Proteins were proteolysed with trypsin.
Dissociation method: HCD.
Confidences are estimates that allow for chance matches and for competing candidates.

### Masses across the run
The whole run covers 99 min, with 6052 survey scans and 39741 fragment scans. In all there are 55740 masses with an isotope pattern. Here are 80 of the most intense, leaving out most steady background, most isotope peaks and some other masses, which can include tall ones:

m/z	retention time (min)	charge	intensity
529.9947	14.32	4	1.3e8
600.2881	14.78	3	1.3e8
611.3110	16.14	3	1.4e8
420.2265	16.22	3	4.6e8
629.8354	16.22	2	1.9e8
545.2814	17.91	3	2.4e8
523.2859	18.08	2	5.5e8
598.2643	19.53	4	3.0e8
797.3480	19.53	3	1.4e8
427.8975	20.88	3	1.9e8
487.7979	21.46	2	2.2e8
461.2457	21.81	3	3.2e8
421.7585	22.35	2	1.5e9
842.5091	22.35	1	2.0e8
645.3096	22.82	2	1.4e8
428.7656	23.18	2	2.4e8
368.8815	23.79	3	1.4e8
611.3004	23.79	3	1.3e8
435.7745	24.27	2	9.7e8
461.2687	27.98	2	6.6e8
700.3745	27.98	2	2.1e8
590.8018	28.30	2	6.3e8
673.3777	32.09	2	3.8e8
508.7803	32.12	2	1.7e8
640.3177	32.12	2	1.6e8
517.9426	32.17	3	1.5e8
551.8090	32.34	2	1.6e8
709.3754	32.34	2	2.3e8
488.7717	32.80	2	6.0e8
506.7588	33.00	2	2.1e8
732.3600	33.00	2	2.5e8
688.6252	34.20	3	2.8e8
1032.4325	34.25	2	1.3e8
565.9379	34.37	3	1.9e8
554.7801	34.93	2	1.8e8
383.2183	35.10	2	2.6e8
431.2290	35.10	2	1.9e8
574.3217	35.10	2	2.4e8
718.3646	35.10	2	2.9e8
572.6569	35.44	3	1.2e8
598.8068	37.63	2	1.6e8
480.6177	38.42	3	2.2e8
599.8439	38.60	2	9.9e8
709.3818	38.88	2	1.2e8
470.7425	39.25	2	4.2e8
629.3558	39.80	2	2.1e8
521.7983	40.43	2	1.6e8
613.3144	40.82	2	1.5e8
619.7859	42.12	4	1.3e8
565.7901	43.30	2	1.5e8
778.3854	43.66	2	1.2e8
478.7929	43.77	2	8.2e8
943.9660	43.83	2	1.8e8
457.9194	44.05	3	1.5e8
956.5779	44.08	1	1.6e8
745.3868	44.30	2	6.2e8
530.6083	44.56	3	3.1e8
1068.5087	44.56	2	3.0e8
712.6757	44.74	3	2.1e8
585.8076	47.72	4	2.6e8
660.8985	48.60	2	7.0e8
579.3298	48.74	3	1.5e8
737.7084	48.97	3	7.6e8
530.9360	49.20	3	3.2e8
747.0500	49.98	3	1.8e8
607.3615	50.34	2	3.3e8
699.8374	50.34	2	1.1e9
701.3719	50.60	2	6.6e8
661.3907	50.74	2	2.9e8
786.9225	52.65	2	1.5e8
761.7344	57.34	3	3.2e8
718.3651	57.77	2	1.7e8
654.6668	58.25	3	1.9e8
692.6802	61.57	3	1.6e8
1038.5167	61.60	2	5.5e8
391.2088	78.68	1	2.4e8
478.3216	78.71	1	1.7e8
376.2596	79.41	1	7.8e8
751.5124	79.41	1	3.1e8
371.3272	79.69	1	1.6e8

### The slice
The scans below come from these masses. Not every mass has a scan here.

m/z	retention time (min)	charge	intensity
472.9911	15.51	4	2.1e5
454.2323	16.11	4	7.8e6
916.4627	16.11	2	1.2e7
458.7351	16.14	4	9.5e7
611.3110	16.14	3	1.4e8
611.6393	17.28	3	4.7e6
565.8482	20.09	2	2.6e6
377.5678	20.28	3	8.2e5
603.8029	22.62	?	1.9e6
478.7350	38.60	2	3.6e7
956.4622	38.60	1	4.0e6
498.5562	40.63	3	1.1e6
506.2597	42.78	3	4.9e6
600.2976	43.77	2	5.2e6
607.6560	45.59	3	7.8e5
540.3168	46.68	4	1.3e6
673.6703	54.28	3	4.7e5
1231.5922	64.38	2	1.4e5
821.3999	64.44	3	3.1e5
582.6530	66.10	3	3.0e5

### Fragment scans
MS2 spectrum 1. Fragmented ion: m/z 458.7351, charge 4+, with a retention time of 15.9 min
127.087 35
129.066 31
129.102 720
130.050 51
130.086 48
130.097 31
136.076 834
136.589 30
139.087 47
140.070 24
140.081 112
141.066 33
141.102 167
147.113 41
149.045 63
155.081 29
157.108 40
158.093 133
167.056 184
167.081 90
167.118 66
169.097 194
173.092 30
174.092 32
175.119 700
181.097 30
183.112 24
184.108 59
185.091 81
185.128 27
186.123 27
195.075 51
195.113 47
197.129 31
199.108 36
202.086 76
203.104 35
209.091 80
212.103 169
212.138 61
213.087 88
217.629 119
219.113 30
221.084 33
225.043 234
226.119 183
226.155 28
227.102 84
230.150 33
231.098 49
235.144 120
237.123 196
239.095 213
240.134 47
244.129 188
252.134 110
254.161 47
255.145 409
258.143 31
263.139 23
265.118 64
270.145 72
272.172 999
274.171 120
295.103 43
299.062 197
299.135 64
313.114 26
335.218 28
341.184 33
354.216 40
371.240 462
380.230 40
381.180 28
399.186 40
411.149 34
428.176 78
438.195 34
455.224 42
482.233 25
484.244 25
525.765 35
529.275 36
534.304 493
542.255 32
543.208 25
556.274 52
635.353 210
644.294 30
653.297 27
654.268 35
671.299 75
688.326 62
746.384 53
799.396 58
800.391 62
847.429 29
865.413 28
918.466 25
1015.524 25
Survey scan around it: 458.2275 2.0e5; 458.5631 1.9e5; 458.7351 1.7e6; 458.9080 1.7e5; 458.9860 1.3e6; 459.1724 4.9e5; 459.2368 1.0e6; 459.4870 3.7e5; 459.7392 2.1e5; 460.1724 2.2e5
Assignments: 175.119: y1 +R; 272.172: y2 +P; 136.589: y2++; 371.240: y3 +V; 186.123: y3++; 534.304: y4 +Y; 635.353: y5 +T; 746.384: y13++; 244.129: b2 +KD; 341.184: b3 +P; 455.224: b4 +N; 542.255: b5 +S; 671.299: b6 +E; 799.396: b7 +K; 484.244: b9++ +PA; 157.108: y1-H2O; 158.093: y1-NH3; 254.161: y2-H2O; 255.145: y2-NH3; 354.216: y3-NH3; 847.429: y7-H2O; 918.466: y8-H2O; 1015.524: y9-H2O; 226.119: b2-H2O; 227.102: b2-NH3; 438.195: b4-NH3; 219.113: b4-H2O++; 654.268: b6-NH3; 525.765: b10-H2O++; 141.102: PA-CO internal; 155.081: AT-H2O internal; 169.097: PA internal; 173.092: AT internal; 184.108: PN-CO internal; 185.091: DP-CO internal; 197.129: VP internal; 203.104: TE-CO internal; 212.103: PN internal; 213.087: DP internal; 226.155: KP internal; 230.150: EK-CO internal; 231.098: TE internal; 235.144: YV-CO internal; 237.123: TY-CO internal; 240.134: EK-H2O internal; 252.134: PAT-H2O internal; 258.143: EK internal; 263.139: YV internal; 265.118: TY internal; 270.145: PAT internal; 299.135: PNS internal; 399.186: PATE internal; 428.176: PNSE internal; 556.274: PNSEK internal; 136.076: immonium Y
Possible identities:
  KDPNSEKPATETYVPR - 99%

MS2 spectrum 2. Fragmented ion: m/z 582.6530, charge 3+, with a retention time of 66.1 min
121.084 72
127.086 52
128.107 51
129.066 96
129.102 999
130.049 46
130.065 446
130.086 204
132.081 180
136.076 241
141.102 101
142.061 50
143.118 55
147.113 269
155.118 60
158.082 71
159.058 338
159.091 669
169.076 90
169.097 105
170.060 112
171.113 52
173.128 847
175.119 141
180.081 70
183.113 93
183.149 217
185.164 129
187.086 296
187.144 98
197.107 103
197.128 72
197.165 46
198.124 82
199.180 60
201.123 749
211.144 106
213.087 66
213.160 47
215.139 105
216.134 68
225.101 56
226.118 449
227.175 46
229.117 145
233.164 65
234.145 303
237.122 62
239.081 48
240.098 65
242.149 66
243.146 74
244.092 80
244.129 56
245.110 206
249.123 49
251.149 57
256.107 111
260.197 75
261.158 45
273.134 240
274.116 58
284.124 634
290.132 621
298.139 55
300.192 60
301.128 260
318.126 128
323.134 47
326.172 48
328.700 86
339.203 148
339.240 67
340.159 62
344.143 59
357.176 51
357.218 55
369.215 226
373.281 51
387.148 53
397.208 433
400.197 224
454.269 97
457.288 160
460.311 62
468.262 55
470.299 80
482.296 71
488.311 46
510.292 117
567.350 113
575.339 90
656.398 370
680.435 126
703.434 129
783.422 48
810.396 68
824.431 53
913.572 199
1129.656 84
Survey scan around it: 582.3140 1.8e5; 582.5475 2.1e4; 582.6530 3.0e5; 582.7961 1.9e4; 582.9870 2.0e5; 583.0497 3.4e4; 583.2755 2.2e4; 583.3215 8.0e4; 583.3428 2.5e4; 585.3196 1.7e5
Assignments: 147.113: y1 +K; 234.145: y2 +S; 460.311: y4 +LI; 575.339: y5 +D; 703.434: y6 +K; 913.572: y8 +PI; 457.288: y8++; 318.126: b2 +MW; 129.102: y1-H2O; 130.086: y1-NH3; 216.134: y2-H2O; 387.148: b3-H2O; 290.132: a2; 159.091: immonium W
Possible identities:
  MWSIVTDPIKDLISK - 99%

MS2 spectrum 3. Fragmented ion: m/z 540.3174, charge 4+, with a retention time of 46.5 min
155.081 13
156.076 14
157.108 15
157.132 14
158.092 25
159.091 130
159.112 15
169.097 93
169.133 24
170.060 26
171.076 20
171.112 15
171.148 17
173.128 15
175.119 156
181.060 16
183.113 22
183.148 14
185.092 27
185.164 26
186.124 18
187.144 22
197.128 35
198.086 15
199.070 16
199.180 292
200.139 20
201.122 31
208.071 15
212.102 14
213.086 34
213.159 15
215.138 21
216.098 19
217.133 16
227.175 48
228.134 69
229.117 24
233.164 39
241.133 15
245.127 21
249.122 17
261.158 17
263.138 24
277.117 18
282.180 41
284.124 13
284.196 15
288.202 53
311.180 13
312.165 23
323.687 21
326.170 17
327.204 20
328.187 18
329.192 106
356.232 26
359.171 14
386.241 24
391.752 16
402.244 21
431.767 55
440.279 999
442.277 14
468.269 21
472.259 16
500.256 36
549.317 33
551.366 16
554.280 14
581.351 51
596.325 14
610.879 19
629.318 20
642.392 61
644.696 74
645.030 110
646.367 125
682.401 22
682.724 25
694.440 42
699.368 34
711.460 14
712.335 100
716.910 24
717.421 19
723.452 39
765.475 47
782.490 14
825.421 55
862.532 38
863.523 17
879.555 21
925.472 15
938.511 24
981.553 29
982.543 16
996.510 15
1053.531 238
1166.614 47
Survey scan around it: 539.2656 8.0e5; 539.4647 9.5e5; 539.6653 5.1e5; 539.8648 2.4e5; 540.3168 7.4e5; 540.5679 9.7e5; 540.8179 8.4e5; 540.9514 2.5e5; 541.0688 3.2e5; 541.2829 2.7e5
Assignments: 175.119: y1 +R; 329.192: y3 +PG; 711.460: y6 +LLR; 356.232: y6++; 782.490: y7 +A; 391.752: y7++; 879.555: y8 +P; 440.279: y8++; 610.879: y11++ +IID; 716.910: y13++ +PD; 644.696: y18+++; 227.175: b2 +II; 284.196: b3 +G; 938.511: b9; 157.108: y1-H2O; 158.092: y1-NH3; 311.180: y3-H2O; 312.165: y3-NH3; 468.269: y4-NH3; 581.351: y5-NH3; 694.440: y6-NH3; 765.475: y7-NH3; 862.532: y8-NH3; 431.767: y8-NH3++; 199.180: a2; 155.081: PG internal; 169.097: PA internal; 171.112: IG internal; 185.092: PD-CO internal; 198.086: TN-H2O internal; 201.122: DI-CO internal; 213.086: PD internal; 216.098: TN internal; 229.117: DI internal; 282.180: PAL internal; 284.124: DPA internal; 326.170: PDI internal; 551.366: PALLR internal; 554.280: PDIID internal; 645.030: y18+++ isotope
Possible identities:
  IIGATNRPDIIDPALLRPGR - 98%

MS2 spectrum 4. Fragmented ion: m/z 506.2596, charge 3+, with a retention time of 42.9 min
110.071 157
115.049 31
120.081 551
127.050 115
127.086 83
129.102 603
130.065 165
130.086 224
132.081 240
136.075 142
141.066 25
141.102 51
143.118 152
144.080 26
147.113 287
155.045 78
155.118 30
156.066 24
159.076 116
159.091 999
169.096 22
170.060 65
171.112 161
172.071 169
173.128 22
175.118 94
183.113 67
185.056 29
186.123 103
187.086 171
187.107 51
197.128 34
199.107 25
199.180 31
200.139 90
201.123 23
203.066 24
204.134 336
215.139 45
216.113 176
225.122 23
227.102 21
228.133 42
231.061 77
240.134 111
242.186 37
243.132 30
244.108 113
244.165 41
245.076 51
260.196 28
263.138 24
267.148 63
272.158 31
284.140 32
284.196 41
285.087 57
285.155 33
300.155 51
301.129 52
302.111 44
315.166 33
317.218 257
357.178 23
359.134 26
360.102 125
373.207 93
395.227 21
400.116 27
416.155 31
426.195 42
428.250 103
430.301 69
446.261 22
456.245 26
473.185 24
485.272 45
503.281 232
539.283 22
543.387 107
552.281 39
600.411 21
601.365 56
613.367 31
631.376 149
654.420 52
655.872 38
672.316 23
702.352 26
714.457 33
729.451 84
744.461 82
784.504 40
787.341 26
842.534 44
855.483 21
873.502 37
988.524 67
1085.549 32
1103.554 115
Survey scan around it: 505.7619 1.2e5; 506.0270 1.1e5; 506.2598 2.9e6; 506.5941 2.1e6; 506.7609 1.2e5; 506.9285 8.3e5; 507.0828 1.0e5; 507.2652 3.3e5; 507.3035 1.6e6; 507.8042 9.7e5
Assignments: 147.113: y1 +K; 204.134: y2 +G; 317.218: y3 +L; 446.261: y4 +E; 503.281: y5 +G; 631.376: y6 +K; 744.461: y7 +I; 873.502: y8 +E; 988.524: y9 +D; 1103.554: y10 +D; 552.281: y10++; 171.112: b2 +LG; 228.133: b3 +G; 129.102: y1-H2O; 130.086: y1-NH3; 186.123: y2-H2O; 187.107: y2-NH3; 428.250: y4-H2O; 485.272: y5-H2O; 613.367: y6-H2O; 1085.549: y10-H2O; 143.118: a2; 200.139: a3; 300.155: GEL internal; 301.129: GGW internal; 315.166: KGE internal; 357.178: GELG internal; 359.134: GWD internal; 360.102: DDE internal; 416.155: GGWD internal; 473.185: DDEI internal; 159.091: immonium W
Possible identities:
  LGGWDDEIKGELGK - 99%

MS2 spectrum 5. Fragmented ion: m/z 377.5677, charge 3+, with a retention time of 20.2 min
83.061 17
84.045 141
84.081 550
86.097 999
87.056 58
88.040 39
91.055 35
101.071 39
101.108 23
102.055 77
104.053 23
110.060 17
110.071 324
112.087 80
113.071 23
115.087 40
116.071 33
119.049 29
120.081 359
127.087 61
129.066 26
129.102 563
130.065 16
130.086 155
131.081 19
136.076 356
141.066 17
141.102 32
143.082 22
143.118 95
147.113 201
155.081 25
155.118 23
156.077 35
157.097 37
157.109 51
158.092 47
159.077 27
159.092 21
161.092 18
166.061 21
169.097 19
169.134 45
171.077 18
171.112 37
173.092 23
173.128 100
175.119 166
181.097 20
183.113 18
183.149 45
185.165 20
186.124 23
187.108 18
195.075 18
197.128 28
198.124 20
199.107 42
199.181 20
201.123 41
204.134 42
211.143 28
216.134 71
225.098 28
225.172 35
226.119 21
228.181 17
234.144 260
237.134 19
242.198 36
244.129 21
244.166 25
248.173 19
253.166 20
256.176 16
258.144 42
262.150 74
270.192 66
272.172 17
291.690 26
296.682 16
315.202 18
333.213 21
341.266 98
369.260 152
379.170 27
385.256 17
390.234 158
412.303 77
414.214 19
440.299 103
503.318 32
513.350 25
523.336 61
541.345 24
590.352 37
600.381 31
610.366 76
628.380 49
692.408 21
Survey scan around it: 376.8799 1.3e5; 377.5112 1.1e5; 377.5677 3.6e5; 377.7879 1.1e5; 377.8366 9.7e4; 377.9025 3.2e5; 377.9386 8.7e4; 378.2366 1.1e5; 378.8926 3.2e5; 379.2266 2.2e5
Assignments: 147.113: y1 +K; 234.144: y2 +S; 333.213: y3 +V; 390.234: y4 +G; 503.318: y5 +L; 590.352: y6 +S; 270.192: b2 +RI; 369.260: b3 +V; 440.299: b4 +A; 541.345: b5 +T; 628.380: b6 +S; 129.102: y1-H2O; 130.086: y1-NH3; 216.134: y2-H2O; 315.202: y3-H2O; 187.108: y4-NH3++; 253.166: b2-NH3; 127.087: b2-NH3++; 523.336: b5-H2O; 610.366: b6-H2O; 242.198: a2; 341.266: a3; 412.303: a4; 513.350: a5; 600.381: a6; 226.119: GVS-H2O internal; 244.129: GVS internal; 258.144: SLG internal; 84.081: immonium K-NH3; 86.097: immonium L/I; 101.108: immonium K; 112.087: immonium R-NH3
Possible identities:
  RIVATSLGVSK - 99%

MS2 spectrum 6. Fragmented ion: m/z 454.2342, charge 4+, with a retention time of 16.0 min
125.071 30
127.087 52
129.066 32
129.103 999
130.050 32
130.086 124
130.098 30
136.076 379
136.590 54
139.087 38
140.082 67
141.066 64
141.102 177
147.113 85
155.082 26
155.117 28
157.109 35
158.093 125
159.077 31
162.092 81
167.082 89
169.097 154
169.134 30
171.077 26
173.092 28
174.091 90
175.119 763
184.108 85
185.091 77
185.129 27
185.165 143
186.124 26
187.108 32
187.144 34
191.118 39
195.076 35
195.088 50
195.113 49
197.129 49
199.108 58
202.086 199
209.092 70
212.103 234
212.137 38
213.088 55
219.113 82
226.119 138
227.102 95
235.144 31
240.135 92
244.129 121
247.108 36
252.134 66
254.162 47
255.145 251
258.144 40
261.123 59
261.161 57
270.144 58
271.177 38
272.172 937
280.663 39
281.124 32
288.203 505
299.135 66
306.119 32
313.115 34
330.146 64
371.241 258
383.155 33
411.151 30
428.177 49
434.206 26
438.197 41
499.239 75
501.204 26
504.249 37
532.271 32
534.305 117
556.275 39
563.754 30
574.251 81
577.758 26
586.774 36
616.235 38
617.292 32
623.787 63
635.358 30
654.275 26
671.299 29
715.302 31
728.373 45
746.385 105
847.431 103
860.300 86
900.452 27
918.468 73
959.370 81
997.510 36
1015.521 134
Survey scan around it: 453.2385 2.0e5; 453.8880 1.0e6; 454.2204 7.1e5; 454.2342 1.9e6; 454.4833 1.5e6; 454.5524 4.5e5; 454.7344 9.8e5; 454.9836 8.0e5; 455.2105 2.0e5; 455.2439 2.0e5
Compared with scan 1, this peptide measures about 18.00 Da lighter. Shared peaks include scan 1's b6, y1, y2, y2++, y3, y3++, y4 and y5.
Assignments: 175.119: y1 +R; 272.172: y2 +P; 136.590: y2++; 371.241: y3 +V; 186.124: y3++; 534.305: y4 +Y; 635.358: y5 +T; 746.385: y6 +E(-h2o); 847.431: y7 +T; 918.468: y8 +A; 1015.521: y9 +P; 244.129: b2 +KD; 671.299: b6; 157.109: y1-H2O; 158.093: y1-NH3; 254.162: y2-H2O; 255.145: y2-NH3; 728.373: y6-H2O; 900.452: y8-H2O; 997.510: y9-H2O; 226.119: b2-H2O; 227.102: b2-NH3; 162.092: b3-H2O++; 438.197: b4-NH3; 219.113: b4-H2O++; 654.275: b6-NH3; 141.102: PA-CO internal; 155.082: AT-H2O internal; 169.097: PA internal; 169.134: VP-CO internal; 173.092: AT internal; 184.108: PN-CO internal; 185.091: DP-CO internal; 197.129: VP internal; 212.103: PN internal; 213.088: DP internal; 240.135: EK-H2O internal; 252.134: PAT-H2O internal; 258.144: EK internal; 270.144: PAT internal; 281.124: PNS-H2O internal; 299.135: PNS internal; 428.177: PNSE internal; 556.275: PNSEK internal; 136.076: immonium Y
Possible identities:
  KDPNSEKPATE(-h2o)TYVPR - 75%
  KDPNSEKPATET(-h2o)YVPR - 10%
  other - 15%

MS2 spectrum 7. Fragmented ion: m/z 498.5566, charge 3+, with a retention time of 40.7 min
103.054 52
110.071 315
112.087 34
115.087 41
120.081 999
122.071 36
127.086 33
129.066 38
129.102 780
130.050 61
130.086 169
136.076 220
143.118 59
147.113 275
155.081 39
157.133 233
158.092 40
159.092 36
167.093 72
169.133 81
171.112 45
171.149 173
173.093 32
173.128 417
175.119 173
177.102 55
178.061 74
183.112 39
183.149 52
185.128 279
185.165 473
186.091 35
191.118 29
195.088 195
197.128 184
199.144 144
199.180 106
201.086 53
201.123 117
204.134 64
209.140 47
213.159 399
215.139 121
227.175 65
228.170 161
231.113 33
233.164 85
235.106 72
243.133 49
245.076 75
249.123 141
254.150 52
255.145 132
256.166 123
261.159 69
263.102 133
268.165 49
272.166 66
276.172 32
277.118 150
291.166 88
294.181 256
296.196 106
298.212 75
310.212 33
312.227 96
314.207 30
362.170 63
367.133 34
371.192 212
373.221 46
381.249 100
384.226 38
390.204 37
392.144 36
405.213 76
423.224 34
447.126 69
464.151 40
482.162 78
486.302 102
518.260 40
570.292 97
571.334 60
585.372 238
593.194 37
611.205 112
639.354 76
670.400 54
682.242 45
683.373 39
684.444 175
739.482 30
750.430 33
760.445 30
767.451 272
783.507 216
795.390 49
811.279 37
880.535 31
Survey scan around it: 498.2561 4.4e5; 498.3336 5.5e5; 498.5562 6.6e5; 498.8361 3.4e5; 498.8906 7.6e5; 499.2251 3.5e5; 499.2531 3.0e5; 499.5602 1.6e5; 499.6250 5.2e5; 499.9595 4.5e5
Assignments: 147.113: y1 +K; 294.181: y2 +F; 423.224: y3 +E; 570.292: y4 +F; 683.373: y5 +L; 195.088: b2 +GH; 367.133: b4 +GD; 482.162: b5 +D; 611.205: b6 +E; 682.242: b7 +A; 811.279: b8 +E; 129.102: y1-H2O; 130.086: y1-NH3; 276.172: y2-H2O; 405.213: y3-H2O; 795.390: y6-NH3; 464.151: b5-H2O; 593.194: b6-H2O; 167.093: a2; 390.204: ELF internal; 110.071: immonium H; 120.081: immonium F
Possible identities:
  GHGDDEAELFEFK - 99%
Another precursor seems to contribute: LVVVVITPR/2 at m/z 498.33, with 175.119: y1; 213.159: b2; 312.227: b3; 373.221: y3; 486.302: y4; 585.372: y5; 684.444: y6; 783.507: y7

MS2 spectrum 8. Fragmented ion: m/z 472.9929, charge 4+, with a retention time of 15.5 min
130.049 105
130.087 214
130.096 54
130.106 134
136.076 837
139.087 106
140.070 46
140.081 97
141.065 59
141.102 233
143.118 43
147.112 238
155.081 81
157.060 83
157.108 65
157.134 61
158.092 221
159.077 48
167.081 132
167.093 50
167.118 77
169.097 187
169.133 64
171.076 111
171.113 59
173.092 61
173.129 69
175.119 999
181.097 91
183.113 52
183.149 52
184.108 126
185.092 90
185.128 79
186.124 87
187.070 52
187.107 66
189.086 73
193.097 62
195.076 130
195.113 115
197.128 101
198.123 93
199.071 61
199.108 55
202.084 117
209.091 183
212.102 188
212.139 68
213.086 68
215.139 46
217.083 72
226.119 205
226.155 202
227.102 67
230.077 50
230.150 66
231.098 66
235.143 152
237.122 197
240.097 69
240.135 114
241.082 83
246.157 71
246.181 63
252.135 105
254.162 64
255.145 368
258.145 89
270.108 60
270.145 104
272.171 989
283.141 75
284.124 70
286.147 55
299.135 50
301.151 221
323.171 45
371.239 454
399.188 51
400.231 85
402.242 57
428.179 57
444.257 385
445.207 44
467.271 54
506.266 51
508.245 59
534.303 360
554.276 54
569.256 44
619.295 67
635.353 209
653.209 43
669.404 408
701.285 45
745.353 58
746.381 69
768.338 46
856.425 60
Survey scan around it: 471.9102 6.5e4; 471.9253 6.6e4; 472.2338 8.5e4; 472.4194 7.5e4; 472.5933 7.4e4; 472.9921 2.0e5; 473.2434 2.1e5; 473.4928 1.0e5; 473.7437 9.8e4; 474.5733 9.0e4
Assignments: 175.119: y1 +R; 272.171: y2 +P; 371.239: y3 +V; 534.303: y4 +Y; 635.353: y5 +T; 746.381: y13++; 186.124: b1 +(cam)-K; 301.151: b2 +D; 856.425: b7; 286.147: b7+++; 157.108: y1-H2O; 158.092: y1-NH3; 254.162: y2-H2O; 255.145: y2-NH3; 283.141: b2-H2O; 284.124: b2-NH3; 554.276: b10-H2O++; 619.295: b11-NH3++; 252.135: PAT-H2O internal; 270.145: PAT internal; 299.135: PNS internal; 399.188: PATE internal; 428.179: PNSE internal; 136.076: immonium Y
Possible identities:
  (cam)-KDPNSEKPATETYVPR - 40%
  K(cam)DPNSEKPATETYVPR - 35%
  other - 25%

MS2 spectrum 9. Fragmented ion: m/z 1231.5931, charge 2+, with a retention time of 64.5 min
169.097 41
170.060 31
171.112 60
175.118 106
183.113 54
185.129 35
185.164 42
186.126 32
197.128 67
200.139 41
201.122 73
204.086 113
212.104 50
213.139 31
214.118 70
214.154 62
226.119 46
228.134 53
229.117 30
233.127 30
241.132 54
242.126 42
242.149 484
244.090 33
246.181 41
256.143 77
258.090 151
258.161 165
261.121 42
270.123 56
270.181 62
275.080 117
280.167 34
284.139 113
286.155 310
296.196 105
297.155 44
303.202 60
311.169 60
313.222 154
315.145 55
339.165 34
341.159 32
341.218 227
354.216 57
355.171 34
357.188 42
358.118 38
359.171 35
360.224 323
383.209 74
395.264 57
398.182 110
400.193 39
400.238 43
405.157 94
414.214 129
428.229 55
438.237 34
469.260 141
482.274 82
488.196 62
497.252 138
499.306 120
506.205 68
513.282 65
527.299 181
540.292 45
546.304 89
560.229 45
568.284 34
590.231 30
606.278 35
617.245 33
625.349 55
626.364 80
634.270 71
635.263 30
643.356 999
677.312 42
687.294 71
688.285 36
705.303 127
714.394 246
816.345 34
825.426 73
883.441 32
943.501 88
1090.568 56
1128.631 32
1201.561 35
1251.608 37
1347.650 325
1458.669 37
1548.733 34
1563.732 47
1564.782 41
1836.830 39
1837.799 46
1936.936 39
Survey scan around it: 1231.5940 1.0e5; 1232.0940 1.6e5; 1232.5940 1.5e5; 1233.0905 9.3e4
Assignments: 246.181: y2 +VK; 303.202: y3 +G; 360.224: y4 +G; 546.304: y5 +W; 643.356: y6 +P; 714.394: y7 +A; 943.501: y9 +TQ; 1090.568: y10 +F; 1347.650: y12 +PC(cam); 1836.830: y16; 242.149: b3 +AGI; 341.218: b4 +V; 527.299: b5 +W; 626.364: b6 +V; 825.426: y8-NH3; 214.154: a3; 313.222: a4; 499.306: a5; 214.118: GGV internal; 270.181: GIV internal; 297.155: QAP internal; 341.159: PWG internal; 398.182: PWGG internal; 405.157: PC(cam)F internal; 497.252: PWGGV internal; 506.205: PC(cam)FT internal; 560.229: WVNC(cam) internal; 634.270: PC(cam)FTQ internal; 705.303: PC(cam)FTQA internal
Possible identities:
  AGIVWVNC(cam)SQPC(cam)FTQAPWGGVK - 99%

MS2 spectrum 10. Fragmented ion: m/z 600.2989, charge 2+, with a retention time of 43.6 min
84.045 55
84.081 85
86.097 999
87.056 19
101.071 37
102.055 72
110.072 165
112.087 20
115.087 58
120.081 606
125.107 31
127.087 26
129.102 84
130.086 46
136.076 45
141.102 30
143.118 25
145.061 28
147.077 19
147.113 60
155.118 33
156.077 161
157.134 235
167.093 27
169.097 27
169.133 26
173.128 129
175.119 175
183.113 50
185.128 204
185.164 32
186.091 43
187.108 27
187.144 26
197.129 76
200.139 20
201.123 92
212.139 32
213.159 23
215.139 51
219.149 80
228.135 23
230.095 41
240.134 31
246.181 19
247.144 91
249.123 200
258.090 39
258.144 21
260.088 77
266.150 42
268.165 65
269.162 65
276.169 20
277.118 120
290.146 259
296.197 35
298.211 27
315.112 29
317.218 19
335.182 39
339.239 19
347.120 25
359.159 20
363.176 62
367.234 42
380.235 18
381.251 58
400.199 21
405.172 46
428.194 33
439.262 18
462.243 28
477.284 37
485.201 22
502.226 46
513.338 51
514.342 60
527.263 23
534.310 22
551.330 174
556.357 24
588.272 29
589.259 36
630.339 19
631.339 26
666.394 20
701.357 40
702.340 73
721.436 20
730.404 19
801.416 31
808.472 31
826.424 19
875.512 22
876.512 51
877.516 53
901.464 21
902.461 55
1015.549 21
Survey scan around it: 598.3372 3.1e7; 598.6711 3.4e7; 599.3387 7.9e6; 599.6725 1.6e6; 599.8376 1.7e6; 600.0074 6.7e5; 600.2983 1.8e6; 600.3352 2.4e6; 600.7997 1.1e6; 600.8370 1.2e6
Assignments: 156.077: y1 +H; 269.162: y2 +L; 666.394: y6; 826.424: y7 +C(cam); 462.243: y8++ +P; 277.118: b2 +FE; 249.123: a2; 315.112: PC(cam)G internal; 428.194: PC(cam)GL internal; 527.263: PC(cam)GLV internal; 84.045: immonium E-H2O; 86.097: immonium L/I; 101.071: immonium Q; 102.055: immonium E; 110.072: immonium H; 120.081: immonium F
Possible identities:
  FEPC(cam)GLVQLH - 40%
  other - 60%

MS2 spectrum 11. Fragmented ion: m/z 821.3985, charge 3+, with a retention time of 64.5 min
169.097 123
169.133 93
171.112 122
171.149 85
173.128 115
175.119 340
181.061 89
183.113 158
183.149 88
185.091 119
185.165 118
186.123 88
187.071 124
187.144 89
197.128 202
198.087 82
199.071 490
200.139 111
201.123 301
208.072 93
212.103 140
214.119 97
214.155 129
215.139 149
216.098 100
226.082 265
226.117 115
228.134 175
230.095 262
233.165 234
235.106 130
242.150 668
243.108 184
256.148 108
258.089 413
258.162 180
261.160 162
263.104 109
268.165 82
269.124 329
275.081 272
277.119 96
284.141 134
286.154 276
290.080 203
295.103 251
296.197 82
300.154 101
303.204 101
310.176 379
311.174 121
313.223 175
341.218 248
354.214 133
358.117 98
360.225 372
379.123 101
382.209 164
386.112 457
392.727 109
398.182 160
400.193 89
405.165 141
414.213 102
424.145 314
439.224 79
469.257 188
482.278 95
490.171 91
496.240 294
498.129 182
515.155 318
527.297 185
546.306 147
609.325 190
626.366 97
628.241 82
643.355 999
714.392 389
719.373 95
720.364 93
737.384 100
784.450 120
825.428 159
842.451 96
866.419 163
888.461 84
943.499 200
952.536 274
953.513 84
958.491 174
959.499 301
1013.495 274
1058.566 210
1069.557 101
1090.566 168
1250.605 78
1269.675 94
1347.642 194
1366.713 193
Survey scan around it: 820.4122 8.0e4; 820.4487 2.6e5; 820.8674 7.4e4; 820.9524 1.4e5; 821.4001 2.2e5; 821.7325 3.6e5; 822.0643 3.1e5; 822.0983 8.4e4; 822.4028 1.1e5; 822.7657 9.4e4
The same neutral mass as scan 9, in a different charge state and at about the same time. The peaks in common include scan 9's y3, y4, y5, y6, y7, y9, y10 and y12.
Assignments: 303.204: y3 +GVK; 360.225: y4 +G; 546.306: y5 +W; 643.355: y6 +P; 714.392: y7 +A; 842.451: y8 +Q; 943.499: y9 +T; 1090.566: y10 +F; 1250.605: y11 +C(cam); 1347.642: y12 +P; 242.150: b3 +AGI; 341.218: b4 +V; 527.297: b5 +W; 626.366: b6 +V; 825.428: y8-NH3; 214.155: a3; 313.223: a4; 214.119: GGV internal; 398.182: PWGG internal; 490.171: NC(cam)SQ internal
Possible identities:
  AGIVWVNC(cam)SQPC(cam)FTQAPWGGVK - 99%

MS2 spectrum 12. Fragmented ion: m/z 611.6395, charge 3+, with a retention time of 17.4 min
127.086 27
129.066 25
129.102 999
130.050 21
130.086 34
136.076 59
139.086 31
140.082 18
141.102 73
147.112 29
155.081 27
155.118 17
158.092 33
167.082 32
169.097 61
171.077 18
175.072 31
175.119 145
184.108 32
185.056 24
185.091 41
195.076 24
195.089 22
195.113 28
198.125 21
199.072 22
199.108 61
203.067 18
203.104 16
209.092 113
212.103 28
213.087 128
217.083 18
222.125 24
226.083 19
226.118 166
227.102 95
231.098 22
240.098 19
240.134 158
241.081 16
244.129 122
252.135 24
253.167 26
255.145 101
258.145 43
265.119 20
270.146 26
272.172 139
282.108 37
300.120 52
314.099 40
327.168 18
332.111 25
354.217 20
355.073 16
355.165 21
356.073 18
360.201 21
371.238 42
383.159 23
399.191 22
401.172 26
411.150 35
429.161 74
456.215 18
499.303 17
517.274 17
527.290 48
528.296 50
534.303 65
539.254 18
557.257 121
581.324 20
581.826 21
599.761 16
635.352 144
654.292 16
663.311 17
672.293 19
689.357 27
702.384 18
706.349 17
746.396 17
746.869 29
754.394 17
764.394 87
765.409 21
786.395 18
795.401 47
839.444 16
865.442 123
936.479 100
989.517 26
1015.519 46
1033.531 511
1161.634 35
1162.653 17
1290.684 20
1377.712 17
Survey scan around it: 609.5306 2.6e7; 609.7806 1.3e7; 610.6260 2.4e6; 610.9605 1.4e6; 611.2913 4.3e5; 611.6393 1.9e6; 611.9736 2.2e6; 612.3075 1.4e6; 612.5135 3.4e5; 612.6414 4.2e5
Against scan 1, the neutral mass is about 0.99 Da heavier. Shared peaks include that scan's b2, y1, y2, y3, y4 and y5. Shifted by that mass, divided by the ion's charge: that scan's b4 to 456.215, b6 to 672.293, y13++ to 746.869.
Assignments: 175.119: y1 +R; 272.172: y2 +P; 371.238: y3 +V; 534.303: y4 +Y; 635.352: y5 +T; 764.394: y6 +E; 865.442: y7 +T; 936.479: y8 +A; 1033.531: y9 +P; 517.274: y9++; 1161.634: y10 +K; 581.324: y10++; 1290.684: y11 +E; 1377.712: y12 +S; 689.357: y12++; 746.869: y13++ +N(deam); 795.401: y14++ +P; 244.129: b2 +KD; 456.215: b4 +PN(deam); 672.293: b6 +SE; 158.092: y1-NH3; 255.145: y2-NH3; 354.217: y3-NH3; 746.396: y6-H2O; 1015.519: y9-H2O; 786.395: y14-H2O++; 226.118: b2-H2O; 227.102: b2-NH3; 141.102: PA-CO internal; 169.097: PA internal; 175.072: N(deam)S-CO internal; 185.056: N(deam)S-H2O internal; 185.091: DP-CO internal; 199.072: SE-H2O internal; 203.067: N(deam)S internal; 203.104: TE-CO internal; 213.087: DP internal; 217.083: SE internal; 231.098: TE internal; 240.134: EK-H2O internal; 252.135: PAT-H2O internal; 258.145: EK internal; 265.119: TY internal; 270.146: PAT internal; 282.108: PN(deam)S-H2O internal; 300.120: PN(deam)S internal; 314.099: N(deam)SE-H2O internal; 332.111: N(deam)SE internal; 399.191: PATE internal; 429.161: PN(deam)SE internal; 557.257: PN(deam)SEK internal; 136.076: immonium Y; 581.826: y10++ isotope
Possible identities:
  KDPN(deam)SEKPATETYVPR - 99%

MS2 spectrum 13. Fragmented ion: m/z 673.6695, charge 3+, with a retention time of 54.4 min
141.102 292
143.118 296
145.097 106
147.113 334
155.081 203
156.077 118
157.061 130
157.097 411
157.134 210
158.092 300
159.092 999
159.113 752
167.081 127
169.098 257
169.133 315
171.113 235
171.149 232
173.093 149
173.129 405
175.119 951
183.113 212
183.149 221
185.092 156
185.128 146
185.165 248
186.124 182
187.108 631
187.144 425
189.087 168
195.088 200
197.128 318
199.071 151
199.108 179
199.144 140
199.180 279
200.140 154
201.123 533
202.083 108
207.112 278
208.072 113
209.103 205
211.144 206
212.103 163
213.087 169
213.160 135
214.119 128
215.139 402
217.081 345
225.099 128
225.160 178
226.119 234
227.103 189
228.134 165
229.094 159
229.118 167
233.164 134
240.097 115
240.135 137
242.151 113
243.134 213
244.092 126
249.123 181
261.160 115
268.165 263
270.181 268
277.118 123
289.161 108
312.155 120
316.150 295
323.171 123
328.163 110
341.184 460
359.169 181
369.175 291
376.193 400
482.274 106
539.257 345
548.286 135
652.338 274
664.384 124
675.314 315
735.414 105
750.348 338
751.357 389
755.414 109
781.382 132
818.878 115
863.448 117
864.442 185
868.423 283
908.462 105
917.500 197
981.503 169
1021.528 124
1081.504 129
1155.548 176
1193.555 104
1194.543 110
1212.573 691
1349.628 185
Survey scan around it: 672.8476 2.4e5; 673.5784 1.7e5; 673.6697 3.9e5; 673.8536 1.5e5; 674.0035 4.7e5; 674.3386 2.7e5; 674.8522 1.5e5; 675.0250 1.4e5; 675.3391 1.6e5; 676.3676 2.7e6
Assignments: 175.119: y1 +R; 289.161: y3 +GG; 376.193: y4 +S; 539.257: y5 +Y; 652.338: y6 +L; 781.382: y7 +E; 868.423: y8 +S; 981.503: y9 +L; 1155.548: y10 +C(pam); 1212.573: y11 +G; 1349.628: y12 +H; 675.314: y12++; 818.878: y15++ +SEA; 157.097: b2 +VG; 270.181: b3 +L; 864.442: b9; 158.092: y1-NH3; 359.169: y4-NH3; 1194.543: y11-H2O; 202.083: SGG internal
Possible identities:
  VGLISEAHGC(pam)LSELYSGGR - 90%

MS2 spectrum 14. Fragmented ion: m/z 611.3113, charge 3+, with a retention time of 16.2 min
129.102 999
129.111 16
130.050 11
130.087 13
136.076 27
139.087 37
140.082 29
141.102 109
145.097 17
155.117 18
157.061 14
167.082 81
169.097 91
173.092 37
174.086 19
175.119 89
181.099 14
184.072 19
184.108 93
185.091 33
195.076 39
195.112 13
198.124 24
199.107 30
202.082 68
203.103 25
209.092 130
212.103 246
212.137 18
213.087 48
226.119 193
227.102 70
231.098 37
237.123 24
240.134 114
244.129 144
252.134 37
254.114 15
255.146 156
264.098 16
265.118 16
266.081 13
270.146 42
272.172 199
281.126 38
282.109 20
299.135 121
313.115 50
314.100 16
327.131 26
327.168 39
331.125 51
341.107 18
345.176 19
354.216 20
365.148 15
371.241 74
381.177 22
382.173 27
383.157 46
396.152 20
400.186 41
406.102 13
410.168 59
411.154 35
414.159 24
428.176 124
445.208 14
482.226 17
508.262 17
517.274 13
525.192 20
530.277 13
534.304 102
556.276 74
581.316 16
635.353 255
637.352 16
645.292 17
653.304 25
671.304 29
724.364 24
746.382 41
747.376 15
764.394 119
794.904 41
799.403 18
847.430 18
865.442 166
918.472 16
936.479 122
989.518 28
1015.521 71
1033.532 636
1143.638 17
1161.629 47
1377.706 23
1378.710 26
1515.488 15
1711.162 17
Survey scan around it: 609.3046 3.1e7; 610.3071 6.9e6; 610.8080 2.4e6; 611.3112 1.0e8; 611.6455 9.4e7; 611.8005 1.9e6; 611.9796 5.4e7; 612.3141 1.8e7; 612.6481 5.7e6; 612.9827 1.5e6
The same neutral mass as scan 1, in a different charge state and at about the same time. The peaks in common include scan 1's b6, b7, y1, y2, y3, y4, y5 and y13++.
Assignments: 175.119: y1 +R; 272.172: y2 +P; 371.241: y3 +V; 534.304: y4 +Y; 635.353: y5 +T; 764.394: y6 +E; 865.442: y7 +T; 936.479: y8 +A; 1033.532: y9 +P; 517.274: y9++; 1161.629: y10 +K; 581.316: y10++; 1377.706: y12 +SE; 746.382: y13++ +N; 794.904: y14++ +P; 244.129: b2 +KD; 671.304: b6; 799.403: b7 +K; 255.146: y2-NH3; 354.216: y3-NH3; 847.430: y7-H2O; 918.472: y8-H2O; 1015.521: y9-H2O; 508.262: y9-H2O++; 226.119: b2-H2O; 227.102: b2-NH3; 141.102: PA-CO internal; 145.097: AT-CO internal; 169.097: PA internal; 173.092: AT internal; 174.086: NS-CO internal; 184.072: NS-H2O internal; 184.108: PN-CO internal; 185.091: DP-CO internal; 202.082: NS internal; 203.103: TE-CO internal; 212.103: PN internal; 213.087: DP internal; 231.098: TE internal; 237.123: TY-CO internal; 252.134: PAT-H2O internal; 265.118: TY internal; 270.146: PAT internal; 281.126: PNS-H2O internal; 299.135: PNS internal; 313.115: NSE-H2O internal; 327.131: DPN internal; 327.168: SEK-H2O internal; 331.125: NSE internal; 345.176: SEK internal; 414.159: DPNS internal; 428.176: PNSE internal; 556.276: PNSEK internal; 136.076: immonium Y; 1378.710: y12 isotope
Possible identities:
  KDPNSEKPATETYVPR - 99%

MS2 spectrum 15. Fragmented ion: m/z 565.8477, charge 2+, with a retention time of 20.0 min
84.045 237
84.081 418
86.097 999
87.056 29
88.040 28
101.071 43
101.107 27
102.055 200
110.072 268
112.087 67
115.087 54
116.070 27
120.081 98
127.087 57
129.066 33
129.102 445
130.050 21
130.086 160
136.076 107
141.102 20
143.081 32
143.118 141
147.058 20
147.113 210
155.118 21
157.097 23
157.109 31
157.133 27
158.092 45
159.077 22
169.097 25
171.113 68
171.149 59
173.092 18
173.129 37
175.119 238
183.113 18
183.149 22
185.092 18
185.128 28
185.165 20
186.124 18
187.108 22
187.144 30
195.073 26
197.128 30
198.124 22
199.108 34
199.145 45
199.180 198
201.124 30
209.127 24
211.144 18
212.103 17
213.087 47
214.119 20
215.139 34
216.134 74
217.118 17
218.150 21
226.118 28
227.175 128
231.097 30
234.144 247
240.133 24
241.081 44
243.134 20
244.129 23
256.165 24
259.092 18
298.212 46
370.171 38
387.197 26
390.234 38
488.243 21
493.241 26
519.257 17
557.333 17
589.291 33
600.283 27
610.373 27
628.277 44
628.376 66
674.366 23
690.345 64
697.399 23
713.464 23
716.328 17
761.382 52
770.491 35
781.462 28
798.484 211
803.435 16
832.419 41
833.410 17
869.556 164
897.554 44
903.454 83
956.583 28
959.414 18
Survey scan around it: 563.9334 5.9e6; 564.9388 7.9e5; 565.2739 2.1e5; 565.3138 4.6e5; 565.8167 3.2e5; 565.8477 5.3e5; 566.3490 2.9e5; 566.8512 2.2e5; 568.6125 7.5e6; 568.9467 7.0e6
The same neutral mass as scan 5, in a different charge state and at about the same time. Recurring here: scan 5's b6, y1, y2 and y4.
Assignments: 147.113: y1 +K; 234.144: y2 +S; 390.234: y4 +GV; 628.376: b6; 798.484: b8 +LG; 897.554: b9 +V; 129.102: y1-H2O; 130.086: y1-NH3; 216.134: y2-H2O; 217.118: y2-NH3; 674.366: y7-NH3; 956.583: y10-H2O; 610.373: b6-H2O; 781.462: b8-NH3; 770.491: a8; 869.556: a9; 557.333: prec-NH3++; 226.118: GVS-H2O internal; 244.129: GVS internal; 84.081: immonium K-NH3; 86.097: immonium L/I; 101.107: immonium K; 112.087: immonium R-NH3
Possible identities:
  RIVATSLGVSK - 98%
Another precursor seems to contribute: LLAAATTTPDR/2 at m/z 565.32, with 175.119: y1; 227.175: b2; 298.212: b3; 387.197: y3; 488.243: y4; 589.291: y5; 690.345: y6; 761.382: y7; 832.419: y8; 903.454: y9

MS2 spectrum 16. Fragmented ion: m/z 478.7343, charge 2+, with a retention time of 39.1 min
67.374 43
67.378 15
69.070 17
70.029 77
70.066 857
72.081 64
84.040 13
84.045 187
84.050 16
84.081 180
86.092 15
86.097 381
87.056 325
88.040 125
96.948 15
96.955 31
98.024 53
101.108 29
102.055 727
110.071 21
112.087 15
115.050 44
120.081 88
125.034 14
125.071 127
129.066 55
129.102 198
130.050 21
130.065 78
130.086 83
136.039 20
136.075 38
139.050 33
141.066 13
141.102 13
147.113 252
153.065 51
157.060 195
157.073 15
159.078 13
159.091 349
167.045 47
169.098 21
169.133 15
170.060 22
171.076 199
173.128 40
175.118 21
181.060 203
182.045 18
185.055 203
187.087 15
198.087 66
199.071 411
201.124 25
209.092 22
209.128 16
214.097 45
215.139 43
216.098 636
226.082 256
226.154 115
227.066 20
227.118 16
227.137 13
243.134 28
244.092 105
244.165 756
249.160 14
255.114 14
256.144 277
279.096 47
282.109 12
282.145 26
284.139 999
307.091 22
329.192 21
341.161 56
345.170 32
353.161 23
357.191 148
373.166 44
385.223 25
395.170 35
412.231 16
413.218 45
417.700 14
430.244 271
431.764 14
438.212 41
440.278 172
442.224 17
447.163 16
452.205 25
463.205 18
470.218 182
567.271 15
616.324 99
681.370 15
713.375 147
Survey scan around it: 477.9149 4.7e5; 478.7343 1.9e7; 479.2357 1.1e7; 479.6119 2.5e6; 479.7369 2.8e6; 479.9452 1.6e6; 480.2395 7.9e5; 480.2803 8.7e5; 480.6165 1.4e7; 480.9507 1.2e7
Assignments: 147.113: y1 +K; 244.165: y2 +P; 430.244: y3 +W; 616.324: y4 +W; 713.375: y5 +P; 357.191: y5++; 244.092: b2 +NE; 129.102: y1-H2O; 130.086: y1-NH3; 226.154: y2-H2O; 227.137: y2-NH3; 412.231: y3-H2O; 413.218: y3-NH3; 226.082: b2-H2O; 227.066: b2-NH3; 87.056: a1; 216.098: a2; 470.218: prec-NH3++; 256.144: PW-CO internal; 284.139: PW internal; 345.170: WW-CO internal; 373.166: WW internal; 567.271: PWWP internal; 70.066: immonium P; 84.045: immonium E-H2O; 84.081: immonium K-NH3; 101.108: immonium K; 102.055: immonium E; 159.091: immonium W
Possible identities:
  NEPWWPK - 99%

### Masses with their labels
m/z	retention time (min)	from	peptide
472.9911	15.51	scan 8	(cam)-KDPNSEKPATETYVPR (only a guess)
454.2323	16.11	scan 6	KDPNSEKPATE(-h2o)TYVPR (site uncertain)
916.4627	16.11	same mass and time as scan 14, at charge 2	KDPNSEKPATETYVPR
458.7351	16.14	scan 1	KDPNSEKPATETYVPR
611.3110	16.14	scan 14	KDPNSEKPATETYVPR
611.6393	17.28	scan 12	KDPN(deam)SEKPATETYVPR
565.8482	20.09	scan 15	RIVATSLGVSK
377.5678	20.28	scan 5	RIVATSLGVSK
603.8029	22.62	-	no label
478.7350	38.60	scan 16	NEPWWPK
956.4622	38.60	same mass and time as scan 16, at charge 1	NEPWWPK
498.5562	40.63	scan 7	GHGDDEAELFEFK
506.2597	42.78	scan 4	LGGWDDEIKGELGK
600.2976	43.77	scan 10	FEPC(cam)GLVQLH (only a guess)
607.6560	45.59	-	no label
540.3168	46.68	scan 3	IIGATNRPDIIDPALLRPGR
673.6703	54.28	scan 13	VGLISEAHGC(pam)LSELYSGGR
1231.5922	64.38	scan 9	AGIVWVNC(cam)SQPC(cam)FTQAPWGGVK
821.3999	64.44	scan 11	AGIVWVNC(cam)SQPC(cam)FTQAPWGGVK
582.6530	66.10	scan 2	MWSIVTDPIKDLISK